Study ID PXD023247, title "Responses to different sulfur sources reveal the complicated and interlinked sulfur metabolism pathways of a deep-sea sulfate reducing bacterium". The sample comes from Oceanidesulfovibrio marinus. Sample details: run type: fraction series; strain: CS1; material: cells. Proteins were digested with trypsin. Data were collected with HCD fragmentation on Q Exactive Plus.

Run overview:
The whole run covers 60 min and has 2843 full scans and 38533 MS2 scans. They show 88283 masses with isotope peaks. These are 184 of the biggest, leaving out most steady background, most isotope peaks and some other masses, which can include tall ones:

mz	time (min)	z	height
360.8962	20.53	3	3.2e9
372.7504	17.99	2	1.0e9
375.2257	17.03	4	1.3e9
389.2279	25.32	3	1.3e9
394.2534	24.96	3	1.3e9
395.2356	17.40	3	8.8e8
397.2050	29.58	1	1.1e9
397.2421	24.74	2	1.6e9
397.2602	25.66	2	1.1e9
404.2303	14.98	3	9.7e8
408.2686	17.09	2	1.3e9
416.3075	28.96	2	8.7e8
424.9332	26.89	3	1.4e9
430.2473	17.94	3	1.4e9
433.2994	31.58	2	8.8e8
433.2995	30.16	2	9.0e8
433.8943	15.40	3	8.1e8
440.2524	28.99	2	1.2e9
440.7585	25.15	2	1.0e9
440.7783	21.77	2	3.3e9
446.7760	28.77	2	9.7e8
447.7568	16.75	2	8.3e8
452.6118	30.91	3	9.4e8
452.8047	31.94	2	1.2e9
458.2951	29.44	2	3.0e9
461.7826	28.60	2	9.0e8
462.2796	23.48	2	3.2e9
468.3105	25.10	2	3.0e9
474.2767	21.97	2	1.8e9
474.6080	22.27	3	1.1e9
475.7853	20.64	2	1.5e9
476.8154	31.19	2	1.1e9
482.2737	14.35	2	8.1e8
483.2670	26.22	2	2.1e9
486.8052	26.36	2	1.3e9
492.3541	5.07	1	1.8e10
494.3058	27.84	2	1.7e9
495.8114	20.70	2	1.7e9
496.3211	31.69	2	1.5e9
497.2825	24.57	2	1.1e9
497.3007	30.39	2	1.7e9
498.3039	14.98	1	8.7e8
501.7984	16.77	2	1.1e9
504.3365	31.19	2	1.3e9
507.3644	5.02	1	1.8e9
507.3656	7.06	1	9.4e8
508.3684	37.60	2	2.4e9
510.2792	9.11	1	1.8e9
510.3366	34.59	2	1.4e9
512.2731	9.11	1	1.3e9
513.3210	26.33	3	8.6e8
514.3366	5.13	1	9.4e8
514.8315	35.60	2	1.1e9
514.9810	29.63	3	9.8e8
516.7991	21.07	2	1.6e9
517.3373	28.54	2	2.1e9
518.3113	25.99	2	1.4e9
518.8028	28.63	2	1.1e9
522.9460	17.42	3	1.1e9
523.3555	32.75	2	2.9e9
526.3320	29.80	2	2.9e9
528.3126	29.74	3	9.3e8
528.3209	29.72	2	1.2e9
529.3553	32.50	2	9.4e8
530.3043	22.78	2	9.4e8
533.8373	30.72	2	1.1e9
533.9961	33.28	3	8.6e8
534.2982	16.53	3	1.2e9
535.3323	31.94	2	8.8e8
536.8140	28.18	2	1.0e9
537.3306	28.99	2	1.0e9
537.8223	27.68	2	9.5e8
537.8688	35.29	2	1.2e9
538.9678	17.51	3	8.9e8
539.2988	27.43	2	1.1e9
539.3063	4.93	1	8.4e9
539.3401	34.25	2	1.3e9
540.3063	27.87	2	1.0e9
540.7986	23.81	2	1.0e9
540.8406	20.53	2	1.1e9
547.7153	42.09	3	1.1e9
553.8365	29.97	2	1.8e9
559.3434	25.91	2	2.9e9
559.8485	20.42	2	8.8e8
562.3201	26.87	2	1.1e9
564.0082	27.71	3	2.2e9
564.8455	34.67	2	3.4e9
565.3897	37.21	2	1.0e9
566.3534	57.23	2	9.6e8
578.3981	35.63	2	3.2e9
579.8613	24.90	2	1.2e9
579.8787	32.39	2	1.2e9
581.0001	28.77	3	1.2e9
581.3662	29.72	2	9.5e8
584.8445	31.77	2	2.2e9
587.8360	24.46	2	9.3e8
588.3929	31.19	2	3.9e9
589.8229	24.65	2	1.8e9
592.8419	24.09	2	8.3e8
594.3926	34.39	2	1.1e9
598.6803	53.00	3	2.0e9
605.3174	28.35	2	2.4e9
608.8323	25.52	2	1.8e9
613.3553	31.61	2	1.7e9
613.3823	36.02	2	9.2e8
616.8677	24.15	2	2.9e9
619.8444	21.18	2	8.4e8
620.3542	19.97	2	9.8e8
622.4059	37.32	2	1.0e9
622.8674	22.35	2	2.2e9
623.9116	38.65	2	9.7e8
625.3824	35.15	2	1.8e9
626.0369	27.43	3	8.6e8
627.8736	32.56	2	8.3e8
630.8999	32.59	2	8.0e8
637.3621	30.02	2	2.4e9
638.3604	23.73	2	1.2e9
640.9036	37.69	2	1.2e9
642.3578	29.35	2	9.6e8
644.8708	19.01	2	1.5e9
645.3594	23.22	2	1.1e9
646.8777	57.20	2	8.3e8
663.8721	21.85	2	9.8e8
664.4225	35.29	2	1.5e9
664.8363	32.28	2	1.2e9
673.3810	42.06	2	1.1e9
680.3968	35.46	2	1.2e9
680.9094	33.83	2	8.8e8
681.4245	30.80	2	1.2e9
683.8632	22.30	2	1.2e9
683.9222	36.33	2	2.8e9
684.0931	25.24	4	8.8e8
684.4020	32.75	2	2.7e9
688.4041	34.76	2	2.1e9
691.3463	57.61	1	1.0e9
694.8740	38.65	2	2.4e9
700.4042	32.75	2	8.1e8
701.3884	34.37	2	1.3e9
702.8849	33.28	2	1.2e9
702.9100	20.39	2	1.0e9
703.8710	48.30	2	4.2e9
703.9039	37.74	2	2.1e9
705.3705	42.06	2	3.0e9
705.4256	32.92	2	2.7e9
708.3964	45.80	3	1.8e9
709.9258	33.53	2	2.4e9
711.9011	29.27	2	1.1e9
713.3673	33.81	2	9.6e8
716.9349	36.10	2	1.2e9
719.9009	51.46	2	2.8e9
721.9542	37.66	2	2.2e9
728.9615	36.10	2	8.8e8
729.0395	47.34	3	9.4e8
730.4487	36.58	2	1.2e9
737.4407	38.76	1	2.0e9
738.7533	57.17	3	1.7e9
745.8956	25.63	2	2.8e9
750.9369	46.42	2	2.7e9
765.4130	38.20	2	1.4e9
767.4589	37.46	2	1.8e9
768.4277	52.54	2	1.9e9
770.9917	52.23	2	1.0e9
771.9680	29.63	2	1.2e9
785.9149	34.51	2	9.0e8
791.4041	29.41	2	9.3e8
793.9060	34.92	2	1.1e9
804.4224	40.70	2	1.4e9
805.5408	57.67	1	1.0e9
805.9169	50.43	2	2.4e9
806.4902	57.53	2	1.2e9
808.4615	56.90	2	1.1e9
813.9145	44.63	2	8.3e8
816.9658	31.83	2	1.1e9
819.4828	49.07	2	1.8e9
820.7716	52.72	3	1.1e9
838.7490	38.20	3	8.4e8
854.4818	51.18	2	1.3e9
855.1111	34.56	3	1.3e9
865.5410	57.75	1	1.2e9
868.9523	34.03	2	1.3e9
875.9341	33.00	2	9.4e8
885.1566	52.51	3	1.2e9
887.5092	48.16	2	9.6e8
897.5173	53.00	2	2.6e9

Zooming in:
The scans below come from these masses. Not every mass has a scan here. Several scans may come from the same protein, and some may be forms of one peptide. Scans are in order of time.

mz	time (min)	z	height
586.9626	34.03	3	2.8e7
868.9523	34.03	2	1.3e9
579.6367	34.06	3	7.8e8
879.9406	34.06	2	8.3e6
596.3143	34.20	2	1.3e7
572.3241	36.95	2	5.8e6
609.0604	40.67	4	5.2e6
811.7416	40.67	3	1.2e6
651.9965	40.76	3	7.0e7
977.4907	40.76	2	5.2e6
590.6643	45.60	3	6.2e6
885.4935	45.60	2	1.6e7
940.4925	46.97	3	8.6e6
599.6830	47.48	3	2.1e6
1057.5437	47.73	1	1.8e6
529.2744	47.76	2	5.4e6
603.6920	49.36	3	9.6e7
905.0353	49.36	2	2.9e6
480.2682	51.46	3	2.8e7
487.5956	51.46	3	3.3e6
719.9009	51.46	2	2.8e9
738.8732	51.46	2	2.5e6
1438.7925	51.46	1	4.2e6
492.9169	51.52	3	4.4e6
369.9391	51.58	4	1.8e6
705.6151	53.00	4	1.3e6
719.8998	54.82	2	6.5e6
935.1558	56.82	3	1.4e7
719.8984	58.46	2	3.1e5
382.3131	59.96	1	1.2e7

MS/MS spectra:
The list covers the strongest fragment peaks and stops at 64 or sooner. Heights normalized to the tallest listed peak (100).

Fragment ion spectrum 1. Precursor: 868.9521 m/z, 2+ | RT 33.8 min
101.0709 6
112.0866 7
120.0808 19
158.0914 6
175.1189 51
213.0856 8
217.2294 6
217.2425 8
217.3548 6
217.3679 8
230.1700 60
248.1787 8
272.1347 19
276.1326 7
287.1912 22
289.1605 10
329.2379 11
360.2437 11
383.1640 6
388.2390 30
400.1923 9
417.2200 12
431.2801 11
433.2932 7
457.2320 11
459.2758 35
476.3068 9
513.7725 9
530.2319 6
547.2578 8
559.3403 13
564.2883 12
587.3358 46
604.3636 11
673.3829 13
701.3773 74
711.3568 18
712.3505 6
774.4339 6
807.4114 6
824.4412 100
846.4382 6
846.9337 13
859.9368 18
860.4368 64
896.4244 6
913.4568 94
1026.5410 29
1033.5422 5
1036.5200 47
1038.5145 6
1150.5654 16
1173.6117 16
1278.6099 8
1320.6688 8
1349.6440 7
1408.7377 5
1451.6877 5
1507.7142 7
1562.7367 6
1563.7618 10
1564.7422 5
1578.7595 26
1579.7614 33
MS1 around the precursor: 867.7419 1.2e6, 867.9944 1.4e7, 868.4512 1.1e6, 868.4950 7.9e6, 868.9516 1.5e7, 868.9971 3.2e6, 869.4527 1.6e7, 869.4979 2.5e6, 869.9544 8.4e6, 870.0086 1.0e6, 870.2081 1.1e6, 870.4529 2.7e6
Identified fragments: y(1) (175.1189); y(2) (289.1605); y(3) (417.2200); y(4) (564.2883); y(5) (711.3568); y(6) (824.4412); y(8) (1036.5200); y(9) (1150.5654); y(10) (1278.6099); b(1) (287.1912); b(2) (388.2390); b(3) (459.2758); b(4) (587.3358); b(5) (701.3773); b(7) (913.4568); b(8) (1026.5410); b(9) (1173.6117); b(10) (1320.6688); y(1)-NH3 (158.0914); y(2)-NH3 (272.1347); y(3)-NH3 (400.1923); y(4)-NH3 (547.2578); y(6)-NH3 (807.4114); b(7)-NH3 (896.4244); a(2) (360.2437); a(3) (431.2801); a(4) (559.3403); a(5) (673.3829); prec-H2O 2+ (859.9368); prec-NH3 2+ (860.4368); PD internal (213.0856); FQ internal (276.1326); immonium Q (101.0709); immonium R-NH3 (112.0866); immonium F (120.0808); cleaved tag (230.1700)
First choice: (tmt)-GTAQNPDIFFQNR
Posterior probability: 0.99
Protein: Pyruvate:ferredoxin oxidoreductase (nifJ, A0ABX6NC80)

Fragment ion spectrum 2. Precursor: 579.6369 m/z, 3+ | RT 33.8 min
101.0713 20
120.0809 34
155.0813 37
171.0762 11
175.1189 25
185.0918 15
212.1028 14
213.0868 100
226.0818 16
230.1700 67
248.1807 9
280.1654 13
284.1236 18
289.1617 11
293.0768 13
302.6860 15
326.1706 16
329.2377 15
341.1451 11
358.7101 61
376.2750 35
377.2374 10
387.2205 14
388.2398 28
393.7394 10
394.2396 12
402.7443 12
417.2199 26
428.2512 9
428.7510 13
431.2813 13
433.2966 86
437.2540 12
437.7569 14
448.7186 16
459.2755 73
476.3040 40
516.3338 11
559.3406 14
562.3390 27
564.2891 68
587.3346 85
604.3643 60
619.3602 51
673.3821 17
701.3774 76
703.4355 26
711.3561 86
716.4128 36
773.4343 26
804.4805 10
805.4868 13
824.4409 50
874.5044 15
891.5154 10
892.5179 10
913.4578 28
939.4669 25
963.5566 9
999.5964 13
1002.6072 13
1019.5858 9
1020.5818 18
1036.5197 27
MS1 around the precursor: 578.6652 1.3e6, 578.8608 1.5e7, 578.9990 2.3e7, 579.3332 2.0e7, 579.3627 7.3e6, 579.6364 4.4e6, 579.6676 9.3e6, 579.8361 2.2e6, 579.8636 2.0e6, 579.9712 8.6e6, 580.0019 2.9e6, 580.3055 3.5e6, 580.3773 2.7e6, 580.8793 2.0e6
The same neutral mass as scan 1, in a different charge state and at about the same time. Shared peaks include that scan's b(7), y(1), y(2), y(3), y(4), y(5), y(6) and y(8).
Identified fragments: y(1) (175.1189); y(2) (289.1617); y(3) (417.2199); y(4) (564.2891); y(5) (711.3561); y(6) (824.4409); y(7) (939.4669); y(8) (1036.5197); b(2) (388.2398); b(3) (459.2755); b(4) (587.3346); b(5) (701.3774); b(7) (913.4578); a(3) (431.2813); a(4) (559.3406); a(5) (673.3821); PDI internal (326.1706); immonium Q (101.0713); immonium F (120.0809); cleaved tag (230.1700)
First choice: (tmt)-GTAQNPDIFFQNR
Posterior probability: 0.99
Protein: Pyruvate:ferredoxin oxidoreductase (nifJ, A0ABX6NC80)

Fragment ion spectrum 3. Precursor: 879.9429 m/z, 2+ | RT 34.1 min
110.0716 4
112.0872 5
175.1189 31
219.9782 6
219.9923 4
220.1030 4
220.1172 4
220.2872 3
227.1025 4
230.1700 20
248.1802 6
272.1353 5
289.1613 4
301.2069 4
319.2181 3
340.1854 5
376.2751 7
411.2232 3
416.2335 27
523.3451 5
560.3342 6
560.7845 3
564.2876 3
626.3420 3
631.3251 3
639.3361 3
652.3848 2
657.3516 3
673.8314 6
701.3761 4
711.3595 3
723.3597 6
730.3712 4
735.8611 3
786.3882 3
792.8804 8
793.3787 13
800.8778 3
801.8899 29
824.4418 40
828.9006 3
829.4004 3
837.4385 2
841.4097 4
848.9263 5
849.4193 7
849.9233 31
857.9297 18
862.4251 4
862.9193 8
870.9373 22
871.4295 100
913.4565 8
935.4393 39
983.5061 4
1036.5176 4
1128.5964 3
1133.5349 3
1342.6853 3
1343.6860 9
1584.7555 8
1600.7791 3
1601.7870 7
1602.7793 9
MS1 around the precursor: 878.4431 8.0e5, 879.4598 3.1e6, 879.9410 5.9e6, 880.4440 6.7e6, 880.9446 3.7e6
Relative to scan 1, the neutral mass is about 21.98 Da heavier. Shared peaks include scan 1's b(5), y(1), y(2), y(4), y(5) and y(6). Shifted by that mass: scan 1's b(7) to 935.4393.
Identified fragments: y(1) (175.1189); y(2) (289.1613); y(4) (564.2876); y(5) (711.3595); y(6) (824.4418); b(5) (701.3761); b(7) (935.4393); b(12) (1584.7555); y(2)-NH3 (272.1353); prec-H2O 2+ (870.9373); prec-NH3 2+ (871.4295); immonium R-NH3 (112.0872); cleaved tag (230.1700)
First choice: (tmt)-GTAQNPDIFFQNR + a sodium ion in place of a proton (+21.982 Da) (site open)
Posterior probability: 0.90
Protein: Pyruvate:ferredoxin oxidoreductase (nifJ, A0ABX6NC80)

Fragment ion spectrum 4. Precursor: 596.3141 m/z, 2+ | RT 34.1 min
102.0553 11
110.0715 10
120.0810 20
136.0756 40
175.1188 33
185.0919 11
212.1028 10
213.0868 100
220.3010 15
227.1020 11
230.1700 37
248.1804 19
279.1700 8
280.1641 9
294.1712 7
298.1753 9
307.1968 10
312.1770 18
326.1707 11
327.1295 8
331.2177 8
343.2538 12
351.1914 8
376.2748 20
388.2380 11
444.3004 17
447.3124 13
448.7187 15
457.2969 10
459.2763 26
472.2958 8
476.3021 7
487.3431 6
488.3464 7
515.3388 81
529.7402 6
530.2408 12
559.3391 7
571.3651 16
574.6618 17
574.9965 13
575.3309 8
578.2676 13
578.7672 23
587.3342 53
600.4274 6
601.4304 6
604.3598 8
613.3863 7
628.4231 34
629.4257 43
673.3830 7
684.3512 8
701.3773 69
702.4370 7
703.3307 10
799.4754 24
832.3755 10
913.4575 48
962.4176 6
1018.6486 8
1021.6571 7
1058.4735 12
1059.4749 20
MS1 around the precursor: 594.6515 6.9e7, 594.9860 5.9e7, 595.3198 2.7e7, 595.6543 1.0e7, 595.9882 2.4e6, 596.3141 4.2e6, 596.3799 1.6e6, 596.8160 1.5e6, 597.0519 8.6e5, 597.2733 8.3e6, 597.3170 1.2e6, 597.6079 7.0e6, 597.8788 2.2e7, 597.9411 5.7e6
Relative to scan 2, the neutral mass is about 545.28 Da lighter. Recurring here: scan 2's b(2), b(3), b(4), b(5) and b(7). Moved by the same mass: scan 2's y(6) to 279.1700 (y(2) here).
Identified fragments: y(2) (279.1700); b(2) (388.2380); b(3) (459.2763); b(4) (587.3342); b(5) (701.3773); b(7) (913.4575); b(5)-NH3 (684.3512); a(4) (559.3391); a(5) (673.3830); PDI internal (326.1707); NPD internal (327.1295); immonium F (120.0810); cleaved tag (230.1700)
First choice: (tmt)-GTAQNPDIF
Posterior probability: 0.98
Protein: Pyruvate:ferredoxin oxidoreductase (nifJ, A0ABX6NC80)

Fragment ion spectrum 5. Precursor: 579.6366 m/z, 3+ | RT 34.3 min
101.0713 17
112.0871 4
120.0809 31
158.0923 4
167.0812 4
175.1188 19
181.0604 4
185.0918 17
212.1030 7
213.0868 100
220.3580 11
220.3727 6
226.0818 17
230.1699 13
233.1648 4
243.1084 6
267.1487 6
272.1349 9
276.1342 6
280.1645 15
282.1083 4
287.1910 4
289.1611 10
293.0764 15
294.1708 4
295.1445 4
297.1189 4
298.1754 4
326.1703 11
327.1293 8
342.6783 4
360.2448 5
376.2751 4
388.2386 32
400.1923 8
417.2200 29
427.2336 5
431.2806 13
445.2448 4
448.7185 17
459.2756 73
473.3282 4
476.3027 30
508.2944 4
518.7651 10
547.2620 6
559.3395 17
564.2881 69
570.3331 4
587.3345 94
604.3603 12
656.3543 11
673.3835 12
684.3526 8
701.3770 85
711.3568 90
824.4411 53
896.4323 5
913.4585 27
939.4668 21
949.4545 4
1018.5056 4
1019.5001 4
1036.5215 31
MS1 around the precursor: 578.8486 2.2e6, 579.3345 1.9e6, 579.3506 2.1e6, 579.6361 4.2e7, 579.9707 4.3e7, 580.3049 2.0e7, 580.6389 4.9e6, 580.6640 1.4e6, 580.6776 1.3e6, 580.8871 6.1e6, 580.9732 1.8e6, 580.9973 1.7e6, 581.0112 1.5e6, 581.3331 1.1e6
The same precursor as scan 2. Recurring here: that scan's y(1), y(2), y(3), y(4), y(5), y(6), y(7) and y(8).
Identified fragments: y(1) (175.1188); y(2) (289.1611); y(3) (417.2200); y(4) (564.2881); y(5) (711.3568); y(6) (824.4411); y(7) (939.4668); y(8) (1036.5215); y(8) 2+ (518.7651); b(1) (287.1910); b(2) (388.2386); b(3) (459.2756); b(4) (587.3345); b(5) (701.3770); b(7) (913.4585); y(1)-NH3 (158.0923); y(2)-NH3 (272.1349); y(3)-NH3 (400.1923); y(4)-NH3 (547.2620); y(8)-H2O (1018.5056); y(8)-NH3 (1019.5001); b(5)-NH3 (684.3526); b(7)-NH3 (896.4323); a(2) (360.2448); a(3) (431.2806); a(4) (559.3395); a(5) (673.3835); PD-CO internal (185.0918); NP internal (212.1030); PD internal (213.0868); QN internal (243.1084); FF-CO internal (267.1487); FQ internal (276.1342); FF internal (295.1445); PDI internal (326.1703); NPD internal (327.1293); immonium Q (101.0713); immonium R-NH3 (112.0871); immonium F (120.0809); cleaved tag (230.1699)
First choice: (tmt)-GTAQNPDIFFQNR
Posterior probability: 0.99
Protein: Pyruvate:ferredoxin oxidoreductase (nifJ, A0ABX6NC80)

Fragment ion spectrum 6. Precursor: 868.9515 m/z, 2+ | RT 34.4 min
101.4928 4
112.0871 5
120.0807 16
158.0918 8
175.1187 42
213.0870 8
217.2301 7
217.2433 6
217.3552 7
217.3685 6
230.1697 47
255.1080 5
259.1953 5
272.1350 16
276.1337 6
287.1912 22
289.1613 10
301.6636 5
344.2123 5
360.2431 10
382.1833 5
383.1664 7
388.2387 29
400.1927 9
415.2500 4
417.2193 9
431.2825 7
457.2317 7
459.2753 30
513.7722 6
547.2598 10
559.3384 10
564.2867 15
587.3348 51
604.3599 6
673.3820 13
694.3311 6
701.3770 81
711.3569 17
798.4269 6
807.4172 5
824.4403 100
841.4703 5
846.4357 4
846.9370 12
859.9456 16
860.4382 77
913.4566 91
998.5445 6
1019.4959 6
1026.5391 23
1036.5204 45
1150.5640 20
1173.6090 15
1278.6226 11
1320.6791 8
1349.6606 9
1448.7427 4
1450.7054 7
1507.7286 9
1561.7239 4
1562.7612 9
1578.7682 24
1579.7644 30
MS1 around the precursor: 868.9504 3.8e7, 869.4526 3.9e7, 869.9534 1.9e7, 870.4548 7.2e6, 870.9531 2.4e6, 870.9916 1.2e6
Same neutral mass as scan 2, at another charge. Shared peaks include scan 2's b(7), y(1), y(2), y(3), y(4), y(5), y(6) and y(8).
Identified fragments: y(1) (175.1187); y(2) (289.1613); y(3) (417.2193); y(4) (564.2867); y(5) (711.3569); y(6) (824.4403); y(8) (1036.5204); y(9) (1150.5640); y(10) (1278.6226); y(11) (1349.6606); y(12) (1450.7054); b(1) (287.1912); b(2) (388.2387); b(3) (459.2753); b(4) (587.3348); b(5) (701.3770); b(6) (798.4269); b(7) (913.4566); b(8) (1026.5391); b(9) (1173.6090); b(10) (1320.6791); b(11) (1448.7427); y(1)-NH3 (158.0918); y(2)-NH3 (272.1350); y(3)-NH3 (400.1927); y(4)-NH3 (547.2598); y(5)-NH3 (694.3311); y(6)-NH3 (807.4172); y(8)-NH3 (1019.4959); a(1) (259.1953); a(2) (360.2431); a(3) (431.2825); a(4) (559.3384); a(5) (673.3820); a(8) (998.5445); prec-H2O 2+ (859.9456); prec-NH3 2+ (860.4382); PD internal (213.0870); FQ internal (276.1337); immonium R-NH3 (112.0871); immonium F (120.0807); cleaved tag (230.1697)
First choice: (tmt)-GTAQNPDIFFQNR
Posterior probability: 0.99
Protein: Pyruvate:ferredoxin oxidoreductase (nifJ, A0ABX6NC80)

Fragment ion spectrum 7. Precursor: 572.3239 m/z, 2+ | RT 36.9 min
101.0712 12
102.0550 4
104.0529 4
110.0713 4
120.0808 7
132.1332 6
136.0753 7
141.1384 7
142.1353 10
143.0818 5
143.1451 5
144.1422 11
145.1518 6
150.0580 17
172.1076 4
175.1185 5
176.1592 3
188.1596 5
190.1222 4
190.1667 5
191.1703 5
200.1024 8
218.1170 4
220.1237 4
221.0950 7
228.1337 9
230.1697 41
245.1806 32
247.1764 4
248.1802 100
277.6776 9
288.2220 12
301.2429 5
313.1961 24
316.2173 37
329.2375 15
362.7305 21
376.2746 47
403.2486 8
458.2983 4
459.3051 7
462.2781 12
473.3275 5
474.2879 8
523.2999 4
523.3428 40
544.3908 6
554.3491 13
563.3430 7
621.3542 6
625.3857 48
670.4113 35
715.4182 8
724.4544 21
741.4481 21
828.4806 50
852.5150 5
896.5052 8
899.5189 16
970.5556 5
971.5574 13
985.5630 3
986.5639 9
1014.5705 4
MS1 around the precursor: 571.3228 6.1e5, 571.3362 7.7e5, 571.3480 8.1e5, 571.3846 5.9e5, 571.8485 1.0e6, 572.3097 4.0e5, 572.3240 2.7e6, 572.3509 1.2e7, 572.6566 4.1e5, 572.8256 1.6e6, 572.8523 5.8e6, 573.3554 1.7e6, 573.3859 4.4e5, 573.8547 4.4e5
Identified fragments: y(1) (150.0580); y(2) (221.0950); b(1) (329.2375); b(3) (554.3491); b(4) (625.3857); b(5) (724.4544); b(6) (852.5150); a(1) (301.2429); immonium Q (101.0712); immonium M (104.0529); cleaved tag (230.1697)
First choice: (tmt)-VPQAVQAAM
Posterior probability: 0.99
Protein: Pyruvate:ferredoxin oxidoreductase (nifJ, A0ABX6NC80)

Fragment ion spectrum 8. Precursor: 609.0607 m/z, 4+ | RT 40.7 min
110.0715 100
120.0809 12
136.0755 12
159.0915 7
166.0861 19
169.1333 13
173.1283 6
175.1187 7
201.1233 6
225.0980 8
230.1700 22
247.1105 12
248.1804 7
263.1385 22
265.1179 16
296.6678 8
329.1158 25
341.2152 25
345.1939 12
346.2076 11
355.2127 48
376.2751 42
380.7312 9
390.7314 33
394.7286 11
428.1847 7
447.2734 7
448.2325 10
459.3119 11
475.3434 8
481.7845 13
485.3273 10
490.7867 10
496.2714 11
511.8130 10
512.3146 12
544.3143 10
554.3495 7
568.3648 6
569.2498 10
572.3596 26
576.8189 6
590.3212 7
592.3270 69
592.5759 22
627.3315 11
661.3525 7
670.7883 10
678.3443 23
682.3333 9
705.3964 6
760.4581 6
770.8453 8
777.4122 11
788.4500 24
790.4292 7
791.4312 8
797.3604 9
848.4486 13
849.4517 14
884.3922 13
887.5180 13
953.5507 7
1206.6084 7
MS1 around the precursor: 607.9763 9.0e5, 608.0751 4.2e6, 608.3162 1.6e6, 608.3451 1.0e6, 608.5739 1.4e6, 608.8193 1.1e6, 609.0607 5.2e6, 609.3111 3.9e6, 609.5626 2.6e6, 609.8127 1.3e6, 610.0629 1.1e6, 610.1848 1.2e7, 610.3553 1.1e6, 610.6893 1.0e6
Identified fragments: y(1) (175.1187); y(4) (569.2498); y(5) (682.3333); y(6) (797.3604); y(7) (884.3922); y(11) 2+ (670.7883); y(13) 2+ (770.8453); b(3) (485.3273); b(4) (572.3596); b(5) 2+ (355.2127); b(6) 2+ (390.7314); b(7) 2+ (447.2734); b(8) 2+ (490.7867); b(4)-H2O (554.3495); b(5)-H2O 2+ (346.2076); b(8)-H2O 2+ (481.7845); immonium H (110.0715); immonium F (120.0809); immonium Y (136.0755); cleaved tag (230.1700)
First choice: (tmt)-AIASHALSIFGDHSDIYAC(cam)R
Posterior probability: 0.99
Protein: Pyruvate:ferredoxin oxidoreductase (nifJ, A0ABX6NC80)

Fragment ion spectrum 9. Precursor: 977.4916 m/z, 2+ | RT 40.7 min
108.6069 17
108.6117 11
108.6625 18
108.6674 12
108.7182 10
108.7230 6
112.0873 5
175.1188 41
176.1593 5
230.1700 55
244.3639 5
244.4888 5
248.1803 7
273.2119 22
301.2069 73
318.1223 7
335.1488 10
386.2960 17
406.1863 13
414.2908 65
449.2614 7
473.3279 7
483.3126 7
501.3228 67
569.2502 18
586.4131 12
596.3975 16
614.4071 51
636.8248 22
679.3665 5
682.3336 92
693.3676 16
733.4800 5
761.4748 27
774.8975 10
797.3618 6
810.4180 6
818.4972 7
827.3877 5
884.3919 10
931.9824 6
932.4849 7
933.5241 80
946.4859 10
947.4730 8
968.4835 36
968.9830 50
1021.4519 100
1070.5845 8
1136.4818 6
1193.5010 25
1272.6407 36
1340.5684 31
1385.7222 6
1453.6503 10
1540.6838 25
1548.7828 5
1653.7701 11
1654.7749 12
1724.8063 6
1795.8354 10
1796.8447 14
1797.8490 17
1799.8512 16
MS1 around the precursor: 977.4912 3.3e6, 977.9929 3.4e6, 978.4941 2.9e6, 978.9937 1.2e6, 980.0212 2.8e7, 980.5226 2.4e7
Relative to scan 8, the neutral mass is about 479.25 Da lighter. Shared peaks include that scan's y(1), y(4), y(5), y(6) and y(7).
Identified fragments: y(1) (175.1188); y(2) (335.1488); y(3) (406.1863); y(4) (569.2502); y(5) (682.3336); y(6) (797.3618); y(7) (884.3919); y(8) (1021.4519); y(9) (1136.4818); y(10) (1193.5010); y(11) (1340.5684); y(12) (1453.6503); y(13) (1540.6838); y(14) (1653.7701); y(14) 2+ (827.3877); b(1) (301.2069); b(2) (414.2908); b(3) (501.3228); b(4) (614.4071); b(5) (761.4748); b(6) (818.4972); b(7) (933.5241); b(8) (1070.5845); b(10) (1272.6407); b(10) 2+ (636.8248); b(11) (1385.7222); b(11) 2+ (693.3676); b(12) (1548.7828); b(12) 2+ (774.8975); b(13) 2+ (810.4180); y(2)-NH3 (318.1223); b(3)-H2O (483.3126); b(4)-H2O (596.3975); a(1) (273.2119); a(2) (386.2960); a(3) (473.3279); a(4) (586.4131); a(5) (733.4800); prec-H2O 2+ (968.4835); prec-NH3 2+ (968.9830); immonium R-NH3 (112.0873); cleaved tag (230.1700); y(14) 13C (1654.7749)
First choice: (tmt)-ALSIFGDHSDIYAC(cam)R
Posterior probability: 0.99
Protein: Pyruvate:ferredoxin oxidoreductase (nifJ, A0ABX6NC80)

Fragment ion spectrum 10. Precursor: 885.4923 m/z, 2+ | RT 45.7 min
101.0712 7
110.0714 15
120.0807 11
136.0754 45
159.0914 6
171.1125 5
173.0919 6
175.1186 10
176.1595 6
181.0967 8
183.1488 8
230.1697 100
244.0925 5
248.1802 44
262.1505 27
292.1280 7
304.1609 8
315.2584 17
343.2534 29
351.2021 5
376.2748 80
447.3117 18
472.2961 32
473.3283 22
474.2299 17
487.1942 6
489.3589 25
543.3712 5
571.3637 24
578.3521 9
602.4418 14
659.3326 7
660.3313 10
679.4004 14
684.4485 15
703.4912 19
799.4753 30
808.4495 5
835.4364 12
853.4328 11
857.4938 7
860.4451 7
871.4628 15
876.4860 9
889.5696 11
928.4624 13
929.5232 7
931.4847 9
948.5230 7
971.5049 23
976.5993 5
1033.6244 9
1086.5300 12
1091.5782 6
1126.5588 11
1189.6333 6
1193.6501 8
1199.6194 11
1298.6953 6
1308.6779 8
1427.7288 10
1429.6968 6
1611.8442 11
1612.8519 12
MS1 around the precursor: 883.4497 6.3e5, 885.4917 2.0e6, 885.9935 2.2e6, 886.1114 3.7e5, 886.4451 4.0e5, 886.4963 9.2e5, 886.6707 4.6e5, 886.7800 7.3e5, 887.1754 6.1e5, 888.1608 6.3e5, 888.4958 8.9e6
Identified fragments: y(1) (376.2748); y(2) (447.3117); y(3) (578.3521); y(4) (679.4004); y(5) (808.4495); y(6) (971.5049); y(7) (1086.5300); y(8) (1199.6194); y(9) (1298.6953); y(10) (1427.7288); b(1) (343.2534); b(2) (472.2961); b(3) (571.3637); b(4) (684.4485); b(5) (799.4753); b(7) (1091.5782); a(1) (315.2584); a(3) (543.3712); prec-H2O 2+ (876.4860); immonium Y (136.0754); cleaved tag (230.1697)
First choice: (tmt)-IEVIDYETMAK(tmt)
Posterior probability: 0.99
Protein: Pyruvate:ferredoxin oxidoreductase (nifJ, A0ABX6NC80)

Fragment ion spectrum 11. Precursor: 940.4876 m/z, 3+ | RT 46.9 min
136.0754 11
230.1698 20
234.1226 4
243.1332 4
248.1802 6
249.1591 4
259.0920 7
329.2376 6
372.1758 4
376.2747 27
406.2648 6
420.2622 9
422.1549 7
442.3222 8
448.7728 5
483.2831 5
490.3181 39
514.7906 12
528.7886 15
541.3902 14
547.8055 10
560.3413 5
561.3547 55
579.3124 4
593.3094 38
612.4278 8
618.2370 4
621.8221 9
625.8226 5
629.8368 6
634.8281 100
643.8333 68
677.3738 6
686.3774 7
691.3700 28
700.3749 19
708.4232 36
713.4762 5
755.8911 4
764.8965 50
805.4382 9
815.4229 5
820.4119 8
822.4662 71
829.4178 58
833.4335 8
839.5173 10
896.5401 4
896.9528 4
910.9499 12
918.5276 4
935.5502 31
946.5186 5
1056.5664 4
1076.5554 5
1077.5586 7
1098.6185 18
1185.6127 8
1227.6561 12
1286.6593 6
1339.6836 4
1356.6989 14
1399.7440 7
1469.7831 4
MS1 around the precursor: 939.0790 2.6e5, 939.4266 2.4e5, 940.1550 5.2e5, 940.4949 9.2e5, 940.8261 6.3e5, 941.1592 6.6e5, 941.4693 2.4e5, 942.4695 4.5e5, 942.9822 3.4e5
Identified fragments: y(1) (376.2747); y(2) (490.3181); y(3) (561.3547); y(4) (708.4232); y(5) (822.4662); y(6) (935.5502); y(7) (1098.6185); y(8) (1227.6561); y(9) (1356.6989); y(10) (1469.7831); b(1) (329.2376); b(2) (442.3222); b(3) (541.3902); b(4) (612.4278); y(5)-NH3 (805.4382); y(6)-NH3 (918.5276); y(9)-NH3 (1339.6836); b(7)-CH4SO (839.5173); b(8)-CH4SO (896.5401); b(9)-CH4SO (1056.5664); b(10)-CH4SO (1185.6127); b(11)-CH4SO (1286.6593); b(12)-CH4SO (1399.7440); IEE internal (372.1758); EEY internal (422.1549); immonium Y (136.0754); cleaved tag (230.1698)
First choice: (tmt)-VIVAM(ox)GSGC(cam)ETIEEYINFANK(tmt)
Posterior probability: 0.99
Protein: Pyruvate:ferredoxin oxidoreductase (nifJ, A0ABX6NC80)

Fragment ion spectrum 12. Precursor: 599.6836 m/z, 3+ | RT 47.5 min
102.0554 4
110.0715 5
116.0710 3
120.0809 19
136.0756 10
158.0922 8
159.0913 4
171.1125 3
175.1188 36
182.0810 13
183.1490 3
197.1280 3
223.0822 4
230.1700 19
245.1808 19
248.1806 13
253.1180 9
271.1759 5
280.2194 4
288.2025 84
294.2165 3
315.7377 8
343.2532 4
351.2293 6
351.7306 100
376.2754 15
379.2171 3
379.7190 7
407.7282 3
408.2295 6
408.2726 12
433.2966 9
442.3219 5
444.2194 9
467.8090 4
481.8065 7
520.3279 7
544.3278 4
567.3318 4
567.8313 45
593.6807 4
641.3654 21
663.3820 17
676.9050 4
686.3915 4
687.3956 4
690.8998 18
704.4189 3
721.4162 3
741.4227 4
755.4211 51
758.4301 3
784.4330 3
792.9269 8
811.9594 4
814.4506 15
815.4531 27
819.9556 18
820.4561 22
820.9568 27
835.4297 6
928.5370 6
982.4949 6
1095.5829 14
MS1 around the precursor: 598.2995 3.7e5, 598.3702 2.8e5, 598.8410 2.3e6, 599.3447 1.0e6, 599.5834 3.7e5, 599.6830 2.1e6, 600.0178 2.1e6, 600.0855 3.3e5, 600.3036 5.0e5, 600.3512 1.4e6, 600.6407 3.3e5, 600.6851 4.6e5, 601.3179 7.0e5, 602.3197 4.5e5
Identified fragments: y(1) (175.1188); y(2) (288.2025); y(5) (663.3820); y(7) (835.4297); y(8) (982.4949); y(9) (1095.5829); b(1) 2+ (294.2165); b(2) 2+ (351.7306); b(3) 2+ (408.2726); b(4) 2+ (481.8065); b(6) 2+ (567.8313); b(7) 2+ (641.3654); b(8) 2+ (690.8998); b(9) 2+ (755.4211); b(10) 2+ (811.9594); y(1)-NH3 (158.0922); y(2)-NH3 (271.1759); prec-H2O 3+ (593.6807); immonium E (102.0554); immonium F (120.0809); cleaved tag (230.1700)
First choice: (tmt)-K(tmt)N(deam)IFGDFVEIR
Posterior probability: 0.99
Protein: Pyruvate:ferredoxin oxidoreductase (nifJ, A0ABX6NC80)

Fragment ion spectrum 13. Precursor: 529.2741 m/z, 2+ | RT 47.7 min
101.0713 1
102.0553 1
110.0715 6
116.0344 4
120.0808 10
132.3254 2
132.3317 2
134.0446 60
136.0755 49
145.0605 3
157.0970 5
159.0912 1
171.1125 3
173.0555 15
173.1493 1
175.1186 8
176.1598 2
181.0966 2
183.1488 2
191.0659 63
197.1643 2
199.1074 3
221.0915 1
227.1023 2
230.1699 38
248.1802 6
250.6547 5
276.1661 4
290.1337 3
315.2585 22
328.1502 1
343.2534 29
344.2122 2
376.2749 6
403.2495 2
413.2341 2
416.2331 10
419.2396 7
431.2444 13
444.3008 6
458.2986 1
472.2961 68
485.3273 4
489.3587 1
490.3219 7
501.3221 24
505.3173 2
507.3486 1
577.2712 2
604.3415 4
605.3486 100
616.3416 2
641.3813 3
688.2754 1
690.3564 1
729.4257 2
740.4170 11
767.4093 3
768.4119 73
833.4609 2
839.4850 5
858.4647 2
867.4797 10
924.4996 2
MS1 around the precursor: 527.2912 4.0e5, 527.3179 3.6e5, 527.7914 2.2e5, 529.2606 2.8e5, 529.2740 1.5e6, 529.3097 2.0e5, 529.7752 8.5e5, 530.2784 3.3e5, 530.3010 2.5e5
Identified fragments: y(1) (134.0446); y(2) (191.0659); y(3) (290.1337); b(1) (343.2534); b(2) (490.3219); b(3) (605.3486); b(4) (768.4119); b(5) (867.4797); b(6) (924.4996); y(1)-H2O (116.0344); y(2)-H2O (173.0555); a(1) (315.2585); a(4) (740.4170); a(5) (839.4850); VG internal (157.0970); immonium F (120.0808); immonium Y (136.0755); cleaved tag (230.1699)
First choice: (tmt)-LFDYVGD
Posterior probability: 0.98
Protein: Pyruvate:ferredoxin oxidoreductase (nifJ, A0ABX6NC80)

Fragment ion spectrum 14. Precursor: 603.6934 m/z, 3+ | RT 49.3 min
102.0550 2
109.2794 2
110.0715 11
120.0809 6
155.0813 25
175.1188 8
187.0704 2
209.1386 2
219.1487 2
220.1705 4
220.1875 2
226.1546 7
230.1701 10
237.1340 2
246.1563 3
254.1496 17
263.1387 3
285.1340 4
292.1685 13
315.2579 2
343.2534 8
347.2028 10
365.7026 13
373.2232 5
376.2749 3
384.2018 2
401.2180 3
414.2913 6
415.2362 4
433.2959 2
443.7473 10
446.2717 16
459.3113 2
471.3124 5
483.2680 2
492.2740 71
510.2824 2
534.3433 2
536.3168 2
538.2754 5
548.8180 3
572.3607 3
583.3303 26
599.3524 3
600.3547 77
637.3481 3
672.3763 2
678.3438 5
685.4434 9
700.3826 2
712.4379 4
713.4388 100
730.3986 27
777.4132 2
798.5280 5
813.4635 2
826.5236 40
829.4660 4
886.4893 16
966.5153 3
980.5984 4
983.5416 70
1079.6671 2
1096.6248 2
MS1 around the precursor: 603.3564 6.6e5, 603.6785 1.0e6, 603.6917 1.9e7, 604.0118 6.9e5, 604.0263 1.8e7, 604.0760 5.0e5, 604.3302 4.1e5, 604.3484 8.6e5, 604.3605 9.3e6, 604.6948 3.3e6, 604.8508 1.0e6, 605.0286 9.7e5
Identified fragments: y(1) (175.1188); y(2) (246.1563); y(3) (347.2028); y(4) (446.2717); y(5) (583.3303); y(5) 2+ (292.1685); y(6) (730.3986); y(6) 2+ (365.7026); y(7) (829.4660); y(7) 2+ (415.2362); y(8) (886.4893); y(8) 2+ (443.7473); y(9) (983.5416); y(9) 2+ (492.2740); y(10) (1096.6248); y(10) 2+ (548.8180); b(1) (343.2534); b(2) (414.2913); b(3) (471.3124); b(4) (600.3547); b(5) (713.4388); b(6) (826.5236); b(8) (980.5984); b(9) (1079.6671); y(9)-NH3 (966.5153); y(9)-H2O 2+ (483.2680); a(1) (315.2579); a(4) (572.3607); a(5) (685.4434); a(6) (798.5280); PG internal (155.0813); GE internal (187.0704); HV-CO internal (209.1386); HV internal (237.1340); PGV internal (254.1496); FH internal (285.1340); VFH internal (384.2018); PGVF internal (401.2180); PGVFH internal (538.2754); PGVFHV internal (637.3481); immonium E (102.0550); immonium H (110.0715); immonium F (120.0809); cleaved tag (230.1701)
First choice: (tmt)-IAGELLPGVFHVTAR
Posterior probability: 0.99
Protein: Pyruvate:ferredoxin oxidoreductase (nifJ, A0ABX6NC80)

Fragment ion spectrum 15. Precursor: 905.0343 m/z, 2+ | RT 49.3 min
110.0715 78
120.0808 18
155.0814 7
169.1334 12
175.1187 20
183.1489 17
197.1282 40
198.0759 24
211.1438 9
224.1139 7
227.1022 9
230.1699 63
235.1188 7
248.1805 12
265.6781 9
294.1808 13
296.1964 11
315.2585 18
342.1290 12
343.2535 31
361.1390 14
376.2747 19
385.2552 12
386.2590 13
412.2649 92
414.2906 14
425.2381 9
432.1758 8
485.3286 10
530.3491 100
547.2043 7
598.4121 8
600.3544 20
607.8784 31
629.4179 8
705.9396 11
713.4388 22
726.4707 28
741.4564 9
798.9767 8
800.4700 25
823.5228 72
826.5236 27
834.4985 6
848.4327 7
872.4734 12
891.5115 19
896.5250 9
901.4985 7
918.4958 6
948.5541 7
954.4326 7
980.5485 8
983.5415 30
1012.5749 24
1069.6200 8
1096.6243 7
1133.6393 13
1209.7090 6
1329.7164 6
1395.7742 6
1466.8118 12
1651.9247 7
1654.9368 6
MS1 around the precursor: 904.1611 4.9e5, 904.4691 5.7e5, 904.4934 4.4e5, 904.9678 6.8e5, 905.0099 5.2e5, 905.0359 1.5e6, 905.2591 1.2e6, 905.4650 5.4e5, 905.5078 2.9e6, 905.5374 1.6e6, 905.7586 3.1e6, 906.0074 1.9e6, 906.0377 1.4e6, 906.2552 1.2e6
Same neutral mass as scan 14, in a different charge state and at about the same time. Shared peaks include that scan's b(1), b(2), b(4), b(5), b(6), y(1), y(9) and y(10).
Identified fragments: y(1) (175.1187); y(9) (983.5415); y(10) (1096.6243); y(11) (1209.7090); y(13) (1395.7742); y(14) (1466.8118); b(1) (343.2535); b(2) (414.2906); b(4) (600.3544); b(5) (713.4388); b(6) (826.5236); a(1) (315.2585); prec-NH3 2+ (896.5250); immonium H (110.0715); immonium F (120.0808); cleaved tag (230.1699)
First choice: (tmt)-IAGELLPGVFHVTAR
Posterior probability: 0.90
Protein: Pyruvate:ferredoxin oxidoreductase (nifJ, A0ABX6NC80)
Probable second peptide in the scan: (tmt)-GVVLSDGK(tmt)PVANADLEIEFMNHPPVPGK(tmt) (4+), giving y(1) (376.2747); b(2) (386.2590); b(3) (485.3286); y(3) (530.3491); b(4) (598.4121); y(4) (629.4179); y(5) (726.4707); b(6) (800.4700); y(6) (823.5228)

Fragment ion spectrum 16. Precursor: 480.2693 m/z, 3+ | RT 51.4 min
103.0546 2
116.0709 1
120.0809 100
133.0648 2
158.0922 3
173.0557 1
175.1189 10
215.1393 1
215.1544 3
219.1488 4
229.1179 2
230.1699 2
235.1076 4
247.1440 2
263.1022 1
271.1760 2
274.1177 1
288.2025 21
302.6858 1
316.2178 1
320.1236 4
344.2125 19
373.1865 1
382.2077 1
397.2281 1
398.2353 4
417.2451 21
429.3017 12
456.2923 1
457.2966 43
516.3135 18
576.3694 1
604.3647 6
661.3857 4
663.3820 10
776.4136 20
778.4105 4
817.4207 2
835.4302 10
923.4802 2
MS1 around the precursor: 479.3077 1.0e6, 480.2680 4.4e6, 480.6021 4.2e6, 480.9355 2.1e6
Relative to scan 12, this peptide measures about 358.24 Da lighter. Shared peaks include that scan's y(1), y(2), y(5) and y(7).
Identified fragments: y(1) (175.1189); y(2) (288.2025); y(3) (417.2451); y(4) (516.3135); y(5) (663.3820); y(6) (778.4105); y(7) (835.4302); b(1) (344.2125); b(2) (457.2966); b(3) (604.3647); b(4) (661.3857); b(5) (776.4136); b(6) (923.4802); y(1)-NH3 (158.0922); y(2)-NH3 (271.1760); y(7)-H2O (817.4207); a(1) (316.2178); a(2) (429.3017); a(3) (576.3694); GD internal (173.0557); FV-CO internal (219.1488); VE internal (229.1179); DF-CO internal (235.1076); FV internal (247.1440); DF internal (263.1022); FGD internal (320.1236); immonium F (120.0809); cleaved tag (230.1699)
First choice: (tmt)-NIFGDFVEIR
Posterior probability: 0.99
Protein: Pyruvate:ferredoxin oxidoreductase (nifJ, A0ABX6NC80)

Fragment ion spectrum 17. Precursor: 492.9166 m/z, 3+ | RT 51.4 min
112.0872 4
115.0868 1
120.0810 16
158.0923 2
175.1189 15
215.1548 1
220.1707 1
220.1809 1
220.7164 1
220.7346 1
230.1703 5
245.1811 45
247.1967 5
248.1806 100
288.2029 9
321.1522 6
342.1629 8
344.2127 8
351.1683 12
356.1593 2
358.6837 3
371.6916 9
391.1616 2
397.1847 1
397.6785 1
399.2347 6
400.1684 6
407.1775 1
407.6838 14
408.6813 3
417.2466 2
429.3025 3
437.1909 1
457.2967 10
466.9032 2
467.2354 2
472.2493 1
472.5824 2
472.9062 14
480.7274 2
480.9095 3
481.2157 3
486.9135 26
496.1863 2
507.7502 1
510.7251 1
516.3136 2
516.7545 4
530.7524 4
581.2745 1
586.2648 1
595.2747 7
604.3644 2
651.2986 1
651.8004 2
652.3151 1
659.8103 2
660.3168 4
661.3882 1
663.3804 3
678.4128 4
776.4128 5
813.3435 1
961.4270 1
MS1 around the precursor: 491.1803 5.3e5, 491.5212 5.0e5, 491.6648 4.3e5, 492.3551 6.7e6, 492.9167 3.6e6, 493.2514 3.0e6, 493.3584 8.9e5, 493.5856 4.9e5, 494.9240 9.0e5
Relative to scan 16, this peptide measures about 37.94 Da heavier. The peaks in common include scan 16's b(2), b(3), b(4), y(1), y(2), y(3), y(4) and y(5). Shifted by that mass: scan 16's b(6) to 961.4270.
Identified fragments: y(1) (175.1189); y(2) (288.2029); y(3) (417.2466); y(4) (516.3136); y(5) (663.3804); y(6) 2+ (408.6813); y(7) 2+ (437.1909); y(8) 2+ (510.7251); b(1) (344.2127); b(2) (457.2967); b(3) (604.3644); b(4) (661.3882); b(6) (961.4270); y(1)-NH3 (158.0923); y(3)-H2O (399.2347); y(6)-NH3 2+ (400.1684); a(2) (429.3025); prec-H2O 3+ (486.9135); immonium R-NH3 (112.0872); immonium F (120.0810); cleaved tag (230.1703)
First choice: (tmt)-NIFGDFVEIR, carrying a calcium ion in place of two protons (+37.947 Da) at an undetermined site
Posterior probability: 0.90
Protein: Pyruvate:ferredoxin oxidoreductase (nifJ, A0ABX6NC80)

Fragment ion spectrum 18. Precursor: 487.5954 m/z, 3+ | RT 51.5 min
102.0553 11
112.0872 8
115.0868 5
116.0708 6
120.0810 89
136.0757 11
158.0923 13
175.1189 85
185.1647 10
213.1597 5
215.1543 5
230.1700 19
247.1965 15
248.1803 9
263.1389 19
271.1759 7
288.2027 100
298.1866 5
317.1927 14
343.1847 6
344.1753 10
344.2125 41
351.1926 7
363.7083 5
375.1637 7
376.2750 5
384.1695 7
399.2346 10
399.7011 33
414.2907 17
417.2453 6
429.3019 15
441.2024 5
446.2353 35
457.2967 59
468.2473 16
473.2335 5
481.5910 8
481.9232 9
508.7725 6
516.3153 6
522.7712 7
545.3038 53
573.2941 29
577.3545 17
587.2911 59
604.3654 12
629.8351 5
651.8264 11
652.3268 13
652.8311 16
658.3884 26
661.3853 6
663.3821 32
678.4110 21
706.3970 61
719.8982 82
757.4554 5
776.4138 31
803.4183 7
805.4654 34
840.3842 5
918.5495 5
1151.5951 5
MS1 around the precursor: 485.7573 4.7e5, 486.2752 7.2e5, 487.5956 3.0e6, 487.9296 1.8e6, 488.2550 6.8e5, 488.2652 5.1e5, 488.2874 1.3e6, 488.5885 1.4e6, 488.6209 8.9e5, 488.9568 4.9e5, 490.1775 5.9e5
Against scan 16, this peptide measures about 21.98 Da heavier. Shared peaks include that scan's b(2), b(3), b(4), y(1), y(2), y(3), y(4) and y(5).
Identified fragments: y(1) (175.1189); y(2) (288.2027); y(3) (417.2453); y(4) (516.3153); y(5) (663.3821); b(1) (344.2125); b(2) (457.2967); b(3) (604.3654); b(4) (661.3853); y(1)-NH3 (158.0923); y(2)-NH3 (271.1759); y(3)-H2O (399.2346); y(7)-NH3 (840.3842); a(2) (429.3019); prec-H2O 3+ (481.5910); prec-NH3 3+ (481.9232); immonium E (102.0553); immonium R-NH3 (112.0872); immonium F (120.0810); cleaved tag (230.1700)
First choice: (tmt)-NIFGDFVEIR plus a sodium ion in place of a proton (+21.982 Da), site not determined
Posterior probability: 0.90
Protein: Pyruvate:ferredoxin oxidoreductase (nifJ, A0ABX6NC80)

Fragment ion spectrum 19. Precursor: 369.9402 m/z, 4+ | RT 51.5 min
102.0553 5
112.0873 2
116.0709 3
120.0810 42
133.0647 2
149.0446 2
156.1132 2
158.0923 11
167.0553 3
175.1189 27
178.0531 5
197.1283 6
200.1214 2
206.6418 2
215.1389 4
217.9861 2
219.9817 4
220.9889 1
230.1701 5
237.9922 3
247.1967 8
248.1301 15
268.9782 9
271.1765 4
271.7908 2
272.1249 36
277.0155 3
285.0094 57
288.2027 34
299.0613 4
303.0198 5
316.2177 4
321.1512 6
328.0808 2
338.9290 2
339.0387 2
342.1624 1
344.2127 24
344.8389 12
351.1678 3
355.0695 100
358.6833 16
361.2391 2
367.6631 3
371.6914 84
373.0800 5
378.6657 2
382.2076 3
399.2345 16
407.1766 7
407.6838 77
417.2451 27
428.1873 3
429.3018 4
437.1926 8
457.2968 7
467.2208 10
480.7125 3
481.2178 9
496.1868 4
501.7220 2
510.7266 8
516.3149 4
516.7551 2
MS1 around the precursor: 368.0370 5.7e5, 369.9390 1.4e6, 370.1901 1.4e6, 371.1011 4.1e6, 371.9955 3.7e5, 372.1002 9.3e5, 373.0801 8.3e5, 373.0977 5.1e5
Same neutral mass as scan 17, at another charge and at about the same time. Shared peaks include that scan's b(1), b(2), y(1), y(2), y(3), y(4), y(7) 2+ and y(8) 2+.
Identified fragments: y(1) (175.1189); y(2) (288.2027); y(3) (417.2451); y(4) (516.3149); y(7) 2+ (437.1926); y(8) 2+ (510.7266); b(1) (344.2127); b(2) (457.2968); y(1)-NH3 (158.0923); y(2)-NH3 (271.1765); y(3)-H2O (399.2345); y(3)-H2O 2+ (200.1214); y(7)-H2O 2+ (428.1873); y(8)-H2O 2+ (501.7220); a(1) (316.2177); a(2) (429.3018); immonium E (102.0553); immonium R-NH3 (112.0873); immonium F (120.0810); cleaved tag (230.1701)
First choice: (tmt)-NIFGDFVEIR, carrying a calcium ion in place of two protons (+37.947 Da) at an undetermined site
Posterior probability: 0.90
Protein: Pyruvate:ferredoxin oxidoreductase (nifJ, A0ABX6NC80)

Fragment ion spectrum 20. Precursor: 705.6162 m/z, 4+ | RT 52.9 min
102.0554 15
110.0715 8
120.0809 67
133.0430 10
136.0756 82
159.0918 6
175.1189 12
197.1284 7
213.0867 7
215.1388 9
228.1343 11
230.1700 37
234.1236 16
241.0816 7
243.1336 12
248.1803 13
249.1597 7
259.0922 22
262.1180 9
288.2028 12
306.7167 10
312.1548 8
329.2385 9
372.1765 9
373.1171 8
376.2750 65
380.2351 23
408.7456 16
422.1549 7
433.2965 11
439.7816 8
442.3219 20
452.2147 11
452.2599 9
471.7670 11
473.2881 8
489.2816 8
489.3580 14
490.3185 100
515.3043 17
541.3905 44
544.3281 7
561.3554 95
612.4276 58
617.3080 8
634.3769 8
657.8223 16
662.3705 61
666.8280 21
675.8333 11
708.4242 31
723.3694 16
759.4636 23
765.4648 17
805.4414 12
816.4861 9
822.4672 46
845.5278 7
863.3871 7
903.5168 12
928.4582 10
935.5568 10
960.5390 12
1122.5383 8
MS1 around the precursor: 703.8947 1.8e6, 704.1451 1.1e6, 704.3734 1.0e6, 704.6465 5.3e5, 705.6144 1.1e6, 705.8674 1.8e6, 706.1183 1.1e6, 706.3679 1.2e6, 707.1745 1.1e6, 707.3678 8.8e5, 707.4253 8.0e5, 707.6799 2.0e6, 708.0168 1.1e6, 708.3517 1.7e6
Same neutral mass as scan 11, in a different charge state, but 6 min later. Shared peaks include scan 11's b(3), b(4), y(1), y(2), y(3), y(4), y(5) and y(6).
Identified fragments: y(1) (376.2750); y(2) (490.3185); y(3) (561.3554); y(4) (708.4242); y(5) (822.4672); y(6) (935.5568); b(1) (329.2385); b(2) (442.3219); b(3) (541.3905); b(4) (612.4276); b(5) (759.4636); b(6) (816.4861); b(7) (903.5168); b(8) (960.5390); y(2)-NH3 (473.2881); y(3)-NH3 (544.3281); y(5)-NH3 (805.4414); TI-H2O internal (197.1284); TI internal (215.1388); IN internal (228.1343); NF-CO internal (234.1236); EE-H2O internal (241.0816); IE internal (243.1336); EE internal (259.0922); NF internal (262.1180); IEE internal (372.1765); EEY internal (422.1549); immonium E (102.0554); immonium F (120.0809); immonium C(cam) (133.0430); immonium Y (136.0756); cleaved tag (230.1700)
First choice: (tmt)-VIVAM(ox)GSGC(cam)ETIEEYINFANK(tmt)
Posterior probability: 0.99
Protein: Pyruvate:ferredoxin oxidoreductase (nifJ, A0ABX6NC80)

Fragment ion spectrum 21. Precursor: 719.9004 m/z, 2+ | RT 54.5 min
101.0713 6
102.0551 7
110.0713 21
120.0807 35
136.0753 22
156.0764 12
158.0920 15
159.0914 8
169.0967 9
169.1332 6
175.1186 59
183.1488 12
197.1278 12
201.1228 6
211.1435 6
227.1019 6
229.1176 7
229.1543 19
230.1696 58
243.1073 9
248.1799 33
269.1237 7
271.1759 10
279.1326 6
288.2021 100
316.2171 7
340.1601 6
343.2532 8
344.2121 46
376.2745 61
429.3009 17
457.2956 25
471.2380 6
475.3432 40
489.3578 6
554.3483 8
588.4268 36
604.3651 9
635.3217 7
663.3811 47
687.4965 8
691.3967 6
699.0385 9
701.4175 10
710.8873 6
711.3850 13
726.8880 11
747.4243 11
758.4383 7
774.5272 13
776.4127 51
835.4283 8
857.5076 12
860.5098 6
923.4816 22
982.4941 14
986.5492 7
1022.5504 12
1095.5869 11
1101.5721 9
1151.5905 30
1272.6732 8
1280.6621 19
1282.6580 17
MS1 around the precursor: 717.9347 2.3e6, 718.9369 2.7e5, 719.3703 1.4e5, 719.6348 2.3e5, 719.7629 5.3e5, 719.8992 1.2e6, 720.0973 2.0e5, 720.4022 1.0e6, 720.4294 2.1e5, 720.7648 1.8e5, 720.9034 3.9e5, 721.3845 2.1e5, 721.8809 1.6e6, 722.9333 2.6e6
The same neutral mass as scan 16, in a different charge state, but 3 min later. The peaks in common include scan 16's b(2), b(3), b(5), b(6), y(1), y(2), y(5) and y(7).
Identified fragments: y(1) (175.1186); y(2) (288.2021); y(5) (663.3811); y(7) (835.4283); y(8) (982.4941); y(9) (1095.5869); b(1) (344.2121); b(2) (457.2956); b(3) (604.3651); b(5) (776.4127); b(6) (923.4816); b(7) (1022.5504); b(8) (1151.5905); y(1)-NH3 (158.0920); y(2)-NH3 (271.1759); a(1) (316.2171); a(2) (429.3009); prec-H2O 2+ (710.8873); prec-NH3 2+ (711.3850); VE-CO internal (201.1228); VE internal (229.1176); immonium E (102.0551); immonium F (120.0807); cleaved tag (230.1696)
First choice: (tmt)-NIFGDFVEIR
Posterior probability: 0.99
Protein: Pyruvate:ferredoxin oxidoreductase (nifJ, A0ABX6NC80)

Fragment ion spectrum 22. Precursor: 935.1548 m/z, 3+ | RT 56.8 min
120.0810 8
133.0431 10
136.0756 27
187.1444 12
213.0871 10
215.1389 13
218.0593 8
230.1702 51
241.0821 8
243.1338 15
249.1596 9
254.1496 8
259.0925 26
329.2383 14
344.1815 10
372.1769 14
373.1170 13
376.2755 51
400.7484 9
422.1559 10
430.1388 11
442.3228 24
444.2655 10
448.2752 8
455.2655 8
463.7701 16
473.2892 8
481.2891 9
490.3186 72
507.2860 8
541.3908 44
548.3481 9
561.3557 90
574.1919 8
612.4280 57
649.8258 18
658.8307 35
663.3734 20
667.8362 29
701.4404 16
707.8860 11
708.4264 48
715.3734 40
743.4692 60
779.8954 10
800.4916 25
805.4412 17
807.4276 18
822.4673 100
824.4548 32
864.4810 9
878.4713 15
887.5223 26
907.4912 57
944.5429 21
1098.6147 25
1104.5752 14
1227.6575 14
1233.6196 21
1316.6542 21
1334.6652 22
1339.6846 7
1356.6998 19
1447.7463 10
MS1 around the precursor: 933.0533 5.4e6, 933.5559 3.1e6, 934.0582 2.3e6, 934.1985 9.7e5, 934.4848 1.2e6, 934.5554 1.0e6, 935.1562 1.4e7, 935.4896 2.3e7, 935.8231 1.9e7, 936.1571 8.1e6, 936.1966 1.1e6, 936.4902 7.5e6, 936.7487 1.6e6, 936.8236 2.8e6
Relative to scan 20, the neutral mass is about 15.99 Da lighter. Shared peaks include scan 20's b(2), b(3), b(4), y(1), y(2), y(3), y(4) and y(5). Shifted by that mass: scan 20's b(5) to 743.4692, b(6) to 800.4916, b(7) to 887.5223, b(8) to 944.5429.
Identified fragments: y(1) (376.2755); y(2) (490.3186); y(3) (561.3557); y(4) (708.4264); y(5) (822.4673); y(7) (1098.6147); y(8) (1227.6575); y(9) (1356.6998); b(1) (329.2383); b(2) (442.3228); b(3) (541.3908); b(4) (612.4280); b(5) (743.4692); b(6) (800.4916); b(7) (887.5223); b(8) (944.5429); b(9) (1104.5752); b(10) (1233.6196); b(11) (1334.6652); b(12) (1447.7463); y(2)-NH3 (473.2892); y(5)-NH3 (805.4412); y(9)-NH3 (1339.6846); b(11)-H2O (1316.6542); TI-CO internal (187.1444); TI internal (215.1389); GC(cam) internal (218.0593); EE-H2O internal (241.0821); IE internal (243.1338); EE internal (259.0925); ETI internal (344.1815); IEE internal (372.1769); EEY internal (422.1559); immonium F (120.0810); immonium C(cam) (133.0431); immonium Y (136.0756); cleaved tag (230.1702)
First choice: (tmt)-VIVAMGSGC(cam)ETIEEYINFANK(tmt)
Posterior probability: 0.99
Protein: Pyruvate:ferredoxin oxidoreductase (nifJ, A0ABX6NC80)

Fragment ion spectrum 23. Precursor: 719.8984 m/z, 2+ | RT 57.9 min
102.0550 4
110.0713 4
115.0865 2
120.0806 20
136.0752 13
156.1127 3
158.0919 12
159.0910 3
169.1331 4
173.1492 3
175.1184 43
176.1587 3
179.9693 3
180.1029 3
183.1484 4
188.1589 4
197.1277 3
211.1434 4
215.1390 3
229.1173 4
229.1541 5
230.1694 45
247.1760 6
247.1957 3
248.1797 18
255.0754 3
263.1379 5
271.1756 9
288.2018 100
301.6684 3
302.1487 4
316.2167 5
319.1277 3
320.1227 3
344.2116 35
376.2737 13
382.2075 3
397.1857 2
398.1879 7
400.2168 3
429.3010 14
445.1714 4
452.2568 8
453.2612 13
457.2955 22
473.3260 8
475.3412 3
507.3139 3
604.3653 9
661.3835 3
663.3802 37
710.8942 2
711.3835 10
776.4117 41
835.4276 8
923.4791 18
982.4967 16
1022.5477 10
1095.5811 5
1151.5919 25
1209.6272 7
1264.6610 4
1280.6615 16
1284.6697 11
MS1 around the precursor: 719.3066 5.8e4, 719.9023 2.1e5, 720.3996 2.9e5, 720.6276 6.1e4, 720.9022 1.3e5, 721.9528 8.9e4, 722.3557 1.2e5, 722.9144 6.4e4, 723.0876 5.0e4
The same neutral mass as scan 16, at another charge, but 7 min later. Shared peaks include scan 16's b(3), b(4), b(5), b(6), y(1), y(2), y(5) and y(7).
Identified fragments: y(1) (175.1184); y(2) (288.2018); y(5) (663.3802); y(7) (835.4276); y(8) (982.4967); y(9) (1095.5811); b(1) (344.2116); b(2) (457.2955); b(3) (604.3653); b(4) (661.3835); b(5) (776.4117); b(6) (923.4791); b(7) (1022.5477); b(8) (1151.5919); y(1)-NH3 (158.0919); y(2)-NH3 (271.1756); y(3)-NH3 (400.2168); a(1) (316.2167); a(2) (429.3010); prec-H2O 2+ (710.8942); prec-NH3 2+ (711.3835); VE internal (229.1173); FGD internal (320.1227); immonium E (102.0550); immonium F (120.0806); cleaved tag (230.1694)
First choice: (tmt)-NIFGDFVEIR
Posterior probability: 0.99
Protein: Pyruvate:ferredoxin oxidoreductase (nifJ, A0ABX6NC80)

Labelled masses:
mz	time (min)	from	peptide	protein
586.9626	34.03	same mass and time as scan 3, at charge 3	(tmt)-GTAQNPDIFFQNR with a sodium ion in place of a proton (+21.982 Da); the site is not settled	nifJ
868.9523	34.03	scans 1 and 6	(tmt)-GTAQNPDIFFQNR	nifJ
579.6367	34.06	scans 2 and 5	(tmt)-GTAQNPDIFFQNR	nifJ
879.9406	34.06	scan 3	(tmt)-GTAQNPDIFFQNR and a sodium ion in place of a proton (+21.982 Da), position not fixed by the fragments	nifJ
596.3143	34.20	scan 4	(tmt)-GTAQNPDIF	nifJ
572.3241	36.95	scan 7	(tmt)-VPQAVQAAM	nifJ
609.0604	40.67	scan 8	(tmt)-AIASHALSIFGDHSDIYAC(cam)R	nifJ
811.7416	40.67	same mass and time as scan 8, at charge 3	(tmt)-AIASHALSIFGDHSDIYAC(cam)R	nifJ
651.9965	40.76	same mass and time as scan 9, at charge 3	(tmt)-ALSIFGDHSDIYAC(cam)R	nifJ
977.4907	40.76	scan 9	(tmt)-ALSIFGDHSDIYAC(cam)R	nifJ
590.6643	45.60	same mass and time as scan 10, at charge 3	(tmt)-IEVIDYETMAK(tmt)	nifJ
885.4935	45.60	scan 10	(tmt)-IEVIDYETMAK(tmt)	nifJ
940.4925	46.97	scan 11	(tmt)-VIVAM(ox)GSGC(cam)ETIEEYINFANK(tmt)	nifJ
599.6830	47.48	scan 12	(tmt)-K(tmt)N(deam)IFGDFVEIR	nifJ
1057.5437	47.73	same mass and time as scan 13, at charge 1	(tmt)-LFDYVGD	nifJ
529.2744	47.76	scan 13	(tmt)-LFDYVGD	nifJ
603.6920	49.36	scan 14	(tmt)-IAGELLPGVFHVTAR	nifJ
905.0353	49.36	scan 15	(tmt)-IAGELLPGVFHVTAR	nifJ
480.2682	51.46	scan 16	(tmt)-NIFGDFVEIR	nifJ
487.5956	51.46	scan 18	(tmt)-NIFGDFVEIR and a sodium ion in place of a proton (+21.982 Da), position not fixed by the fragments	nifJ
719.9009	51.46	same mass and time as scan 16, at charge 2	(tmt)-NIFGDFVEIR	nifJ
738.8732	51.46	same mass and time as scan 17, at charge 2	(tmt)-NIFGDFVEIR + a calcium ion in place of two protons (+37.947 Da) (site open)	nifJ
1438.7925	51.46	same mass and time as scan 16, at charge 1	(tmt)-NIFGDFVEIR	nifJ
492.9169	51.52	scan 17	(tmt)-NIFGDFVEIR with a calcium ion in place of two protons (+37.947 Da) (unlocalised)	nifJ
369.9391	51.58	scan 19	(tmt)-NIFGDFVEIR with a calcium ion in place of two protons (+37.947 Da); the site is not settled	nifJ
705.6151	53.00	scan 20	(tmt)-VIVAM(ox)GSGC(cam)ETIEEYINFANK(tmt)	nifJ
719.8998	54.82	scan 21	(tmt)-NIFGDFVEIR	nifJ
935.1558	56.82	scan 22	(tmt)-VIVAMGSGC(cam)ETIEEYINFANK(tmt)	nifJ
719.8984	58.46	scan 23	(tmt)-NIFGDFVEIR	nifJ
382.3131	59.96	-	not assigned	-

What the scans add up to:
- Scans 1, 2, 3, 4, 5, 6, 7, 8, 9, 10, 11, 12, 13, 14, 15, 16, 17, 18, 19, 20, 21, 22 and 23: 11 peptides of Pyruvate:ferredoxin oxidoreductase (nifJ, A0ABX6NC80). These scans cover residues 49-59, 100-134, 183-193, 217-229, 239-247, 260-266 and 272-292 of its 1219 residues.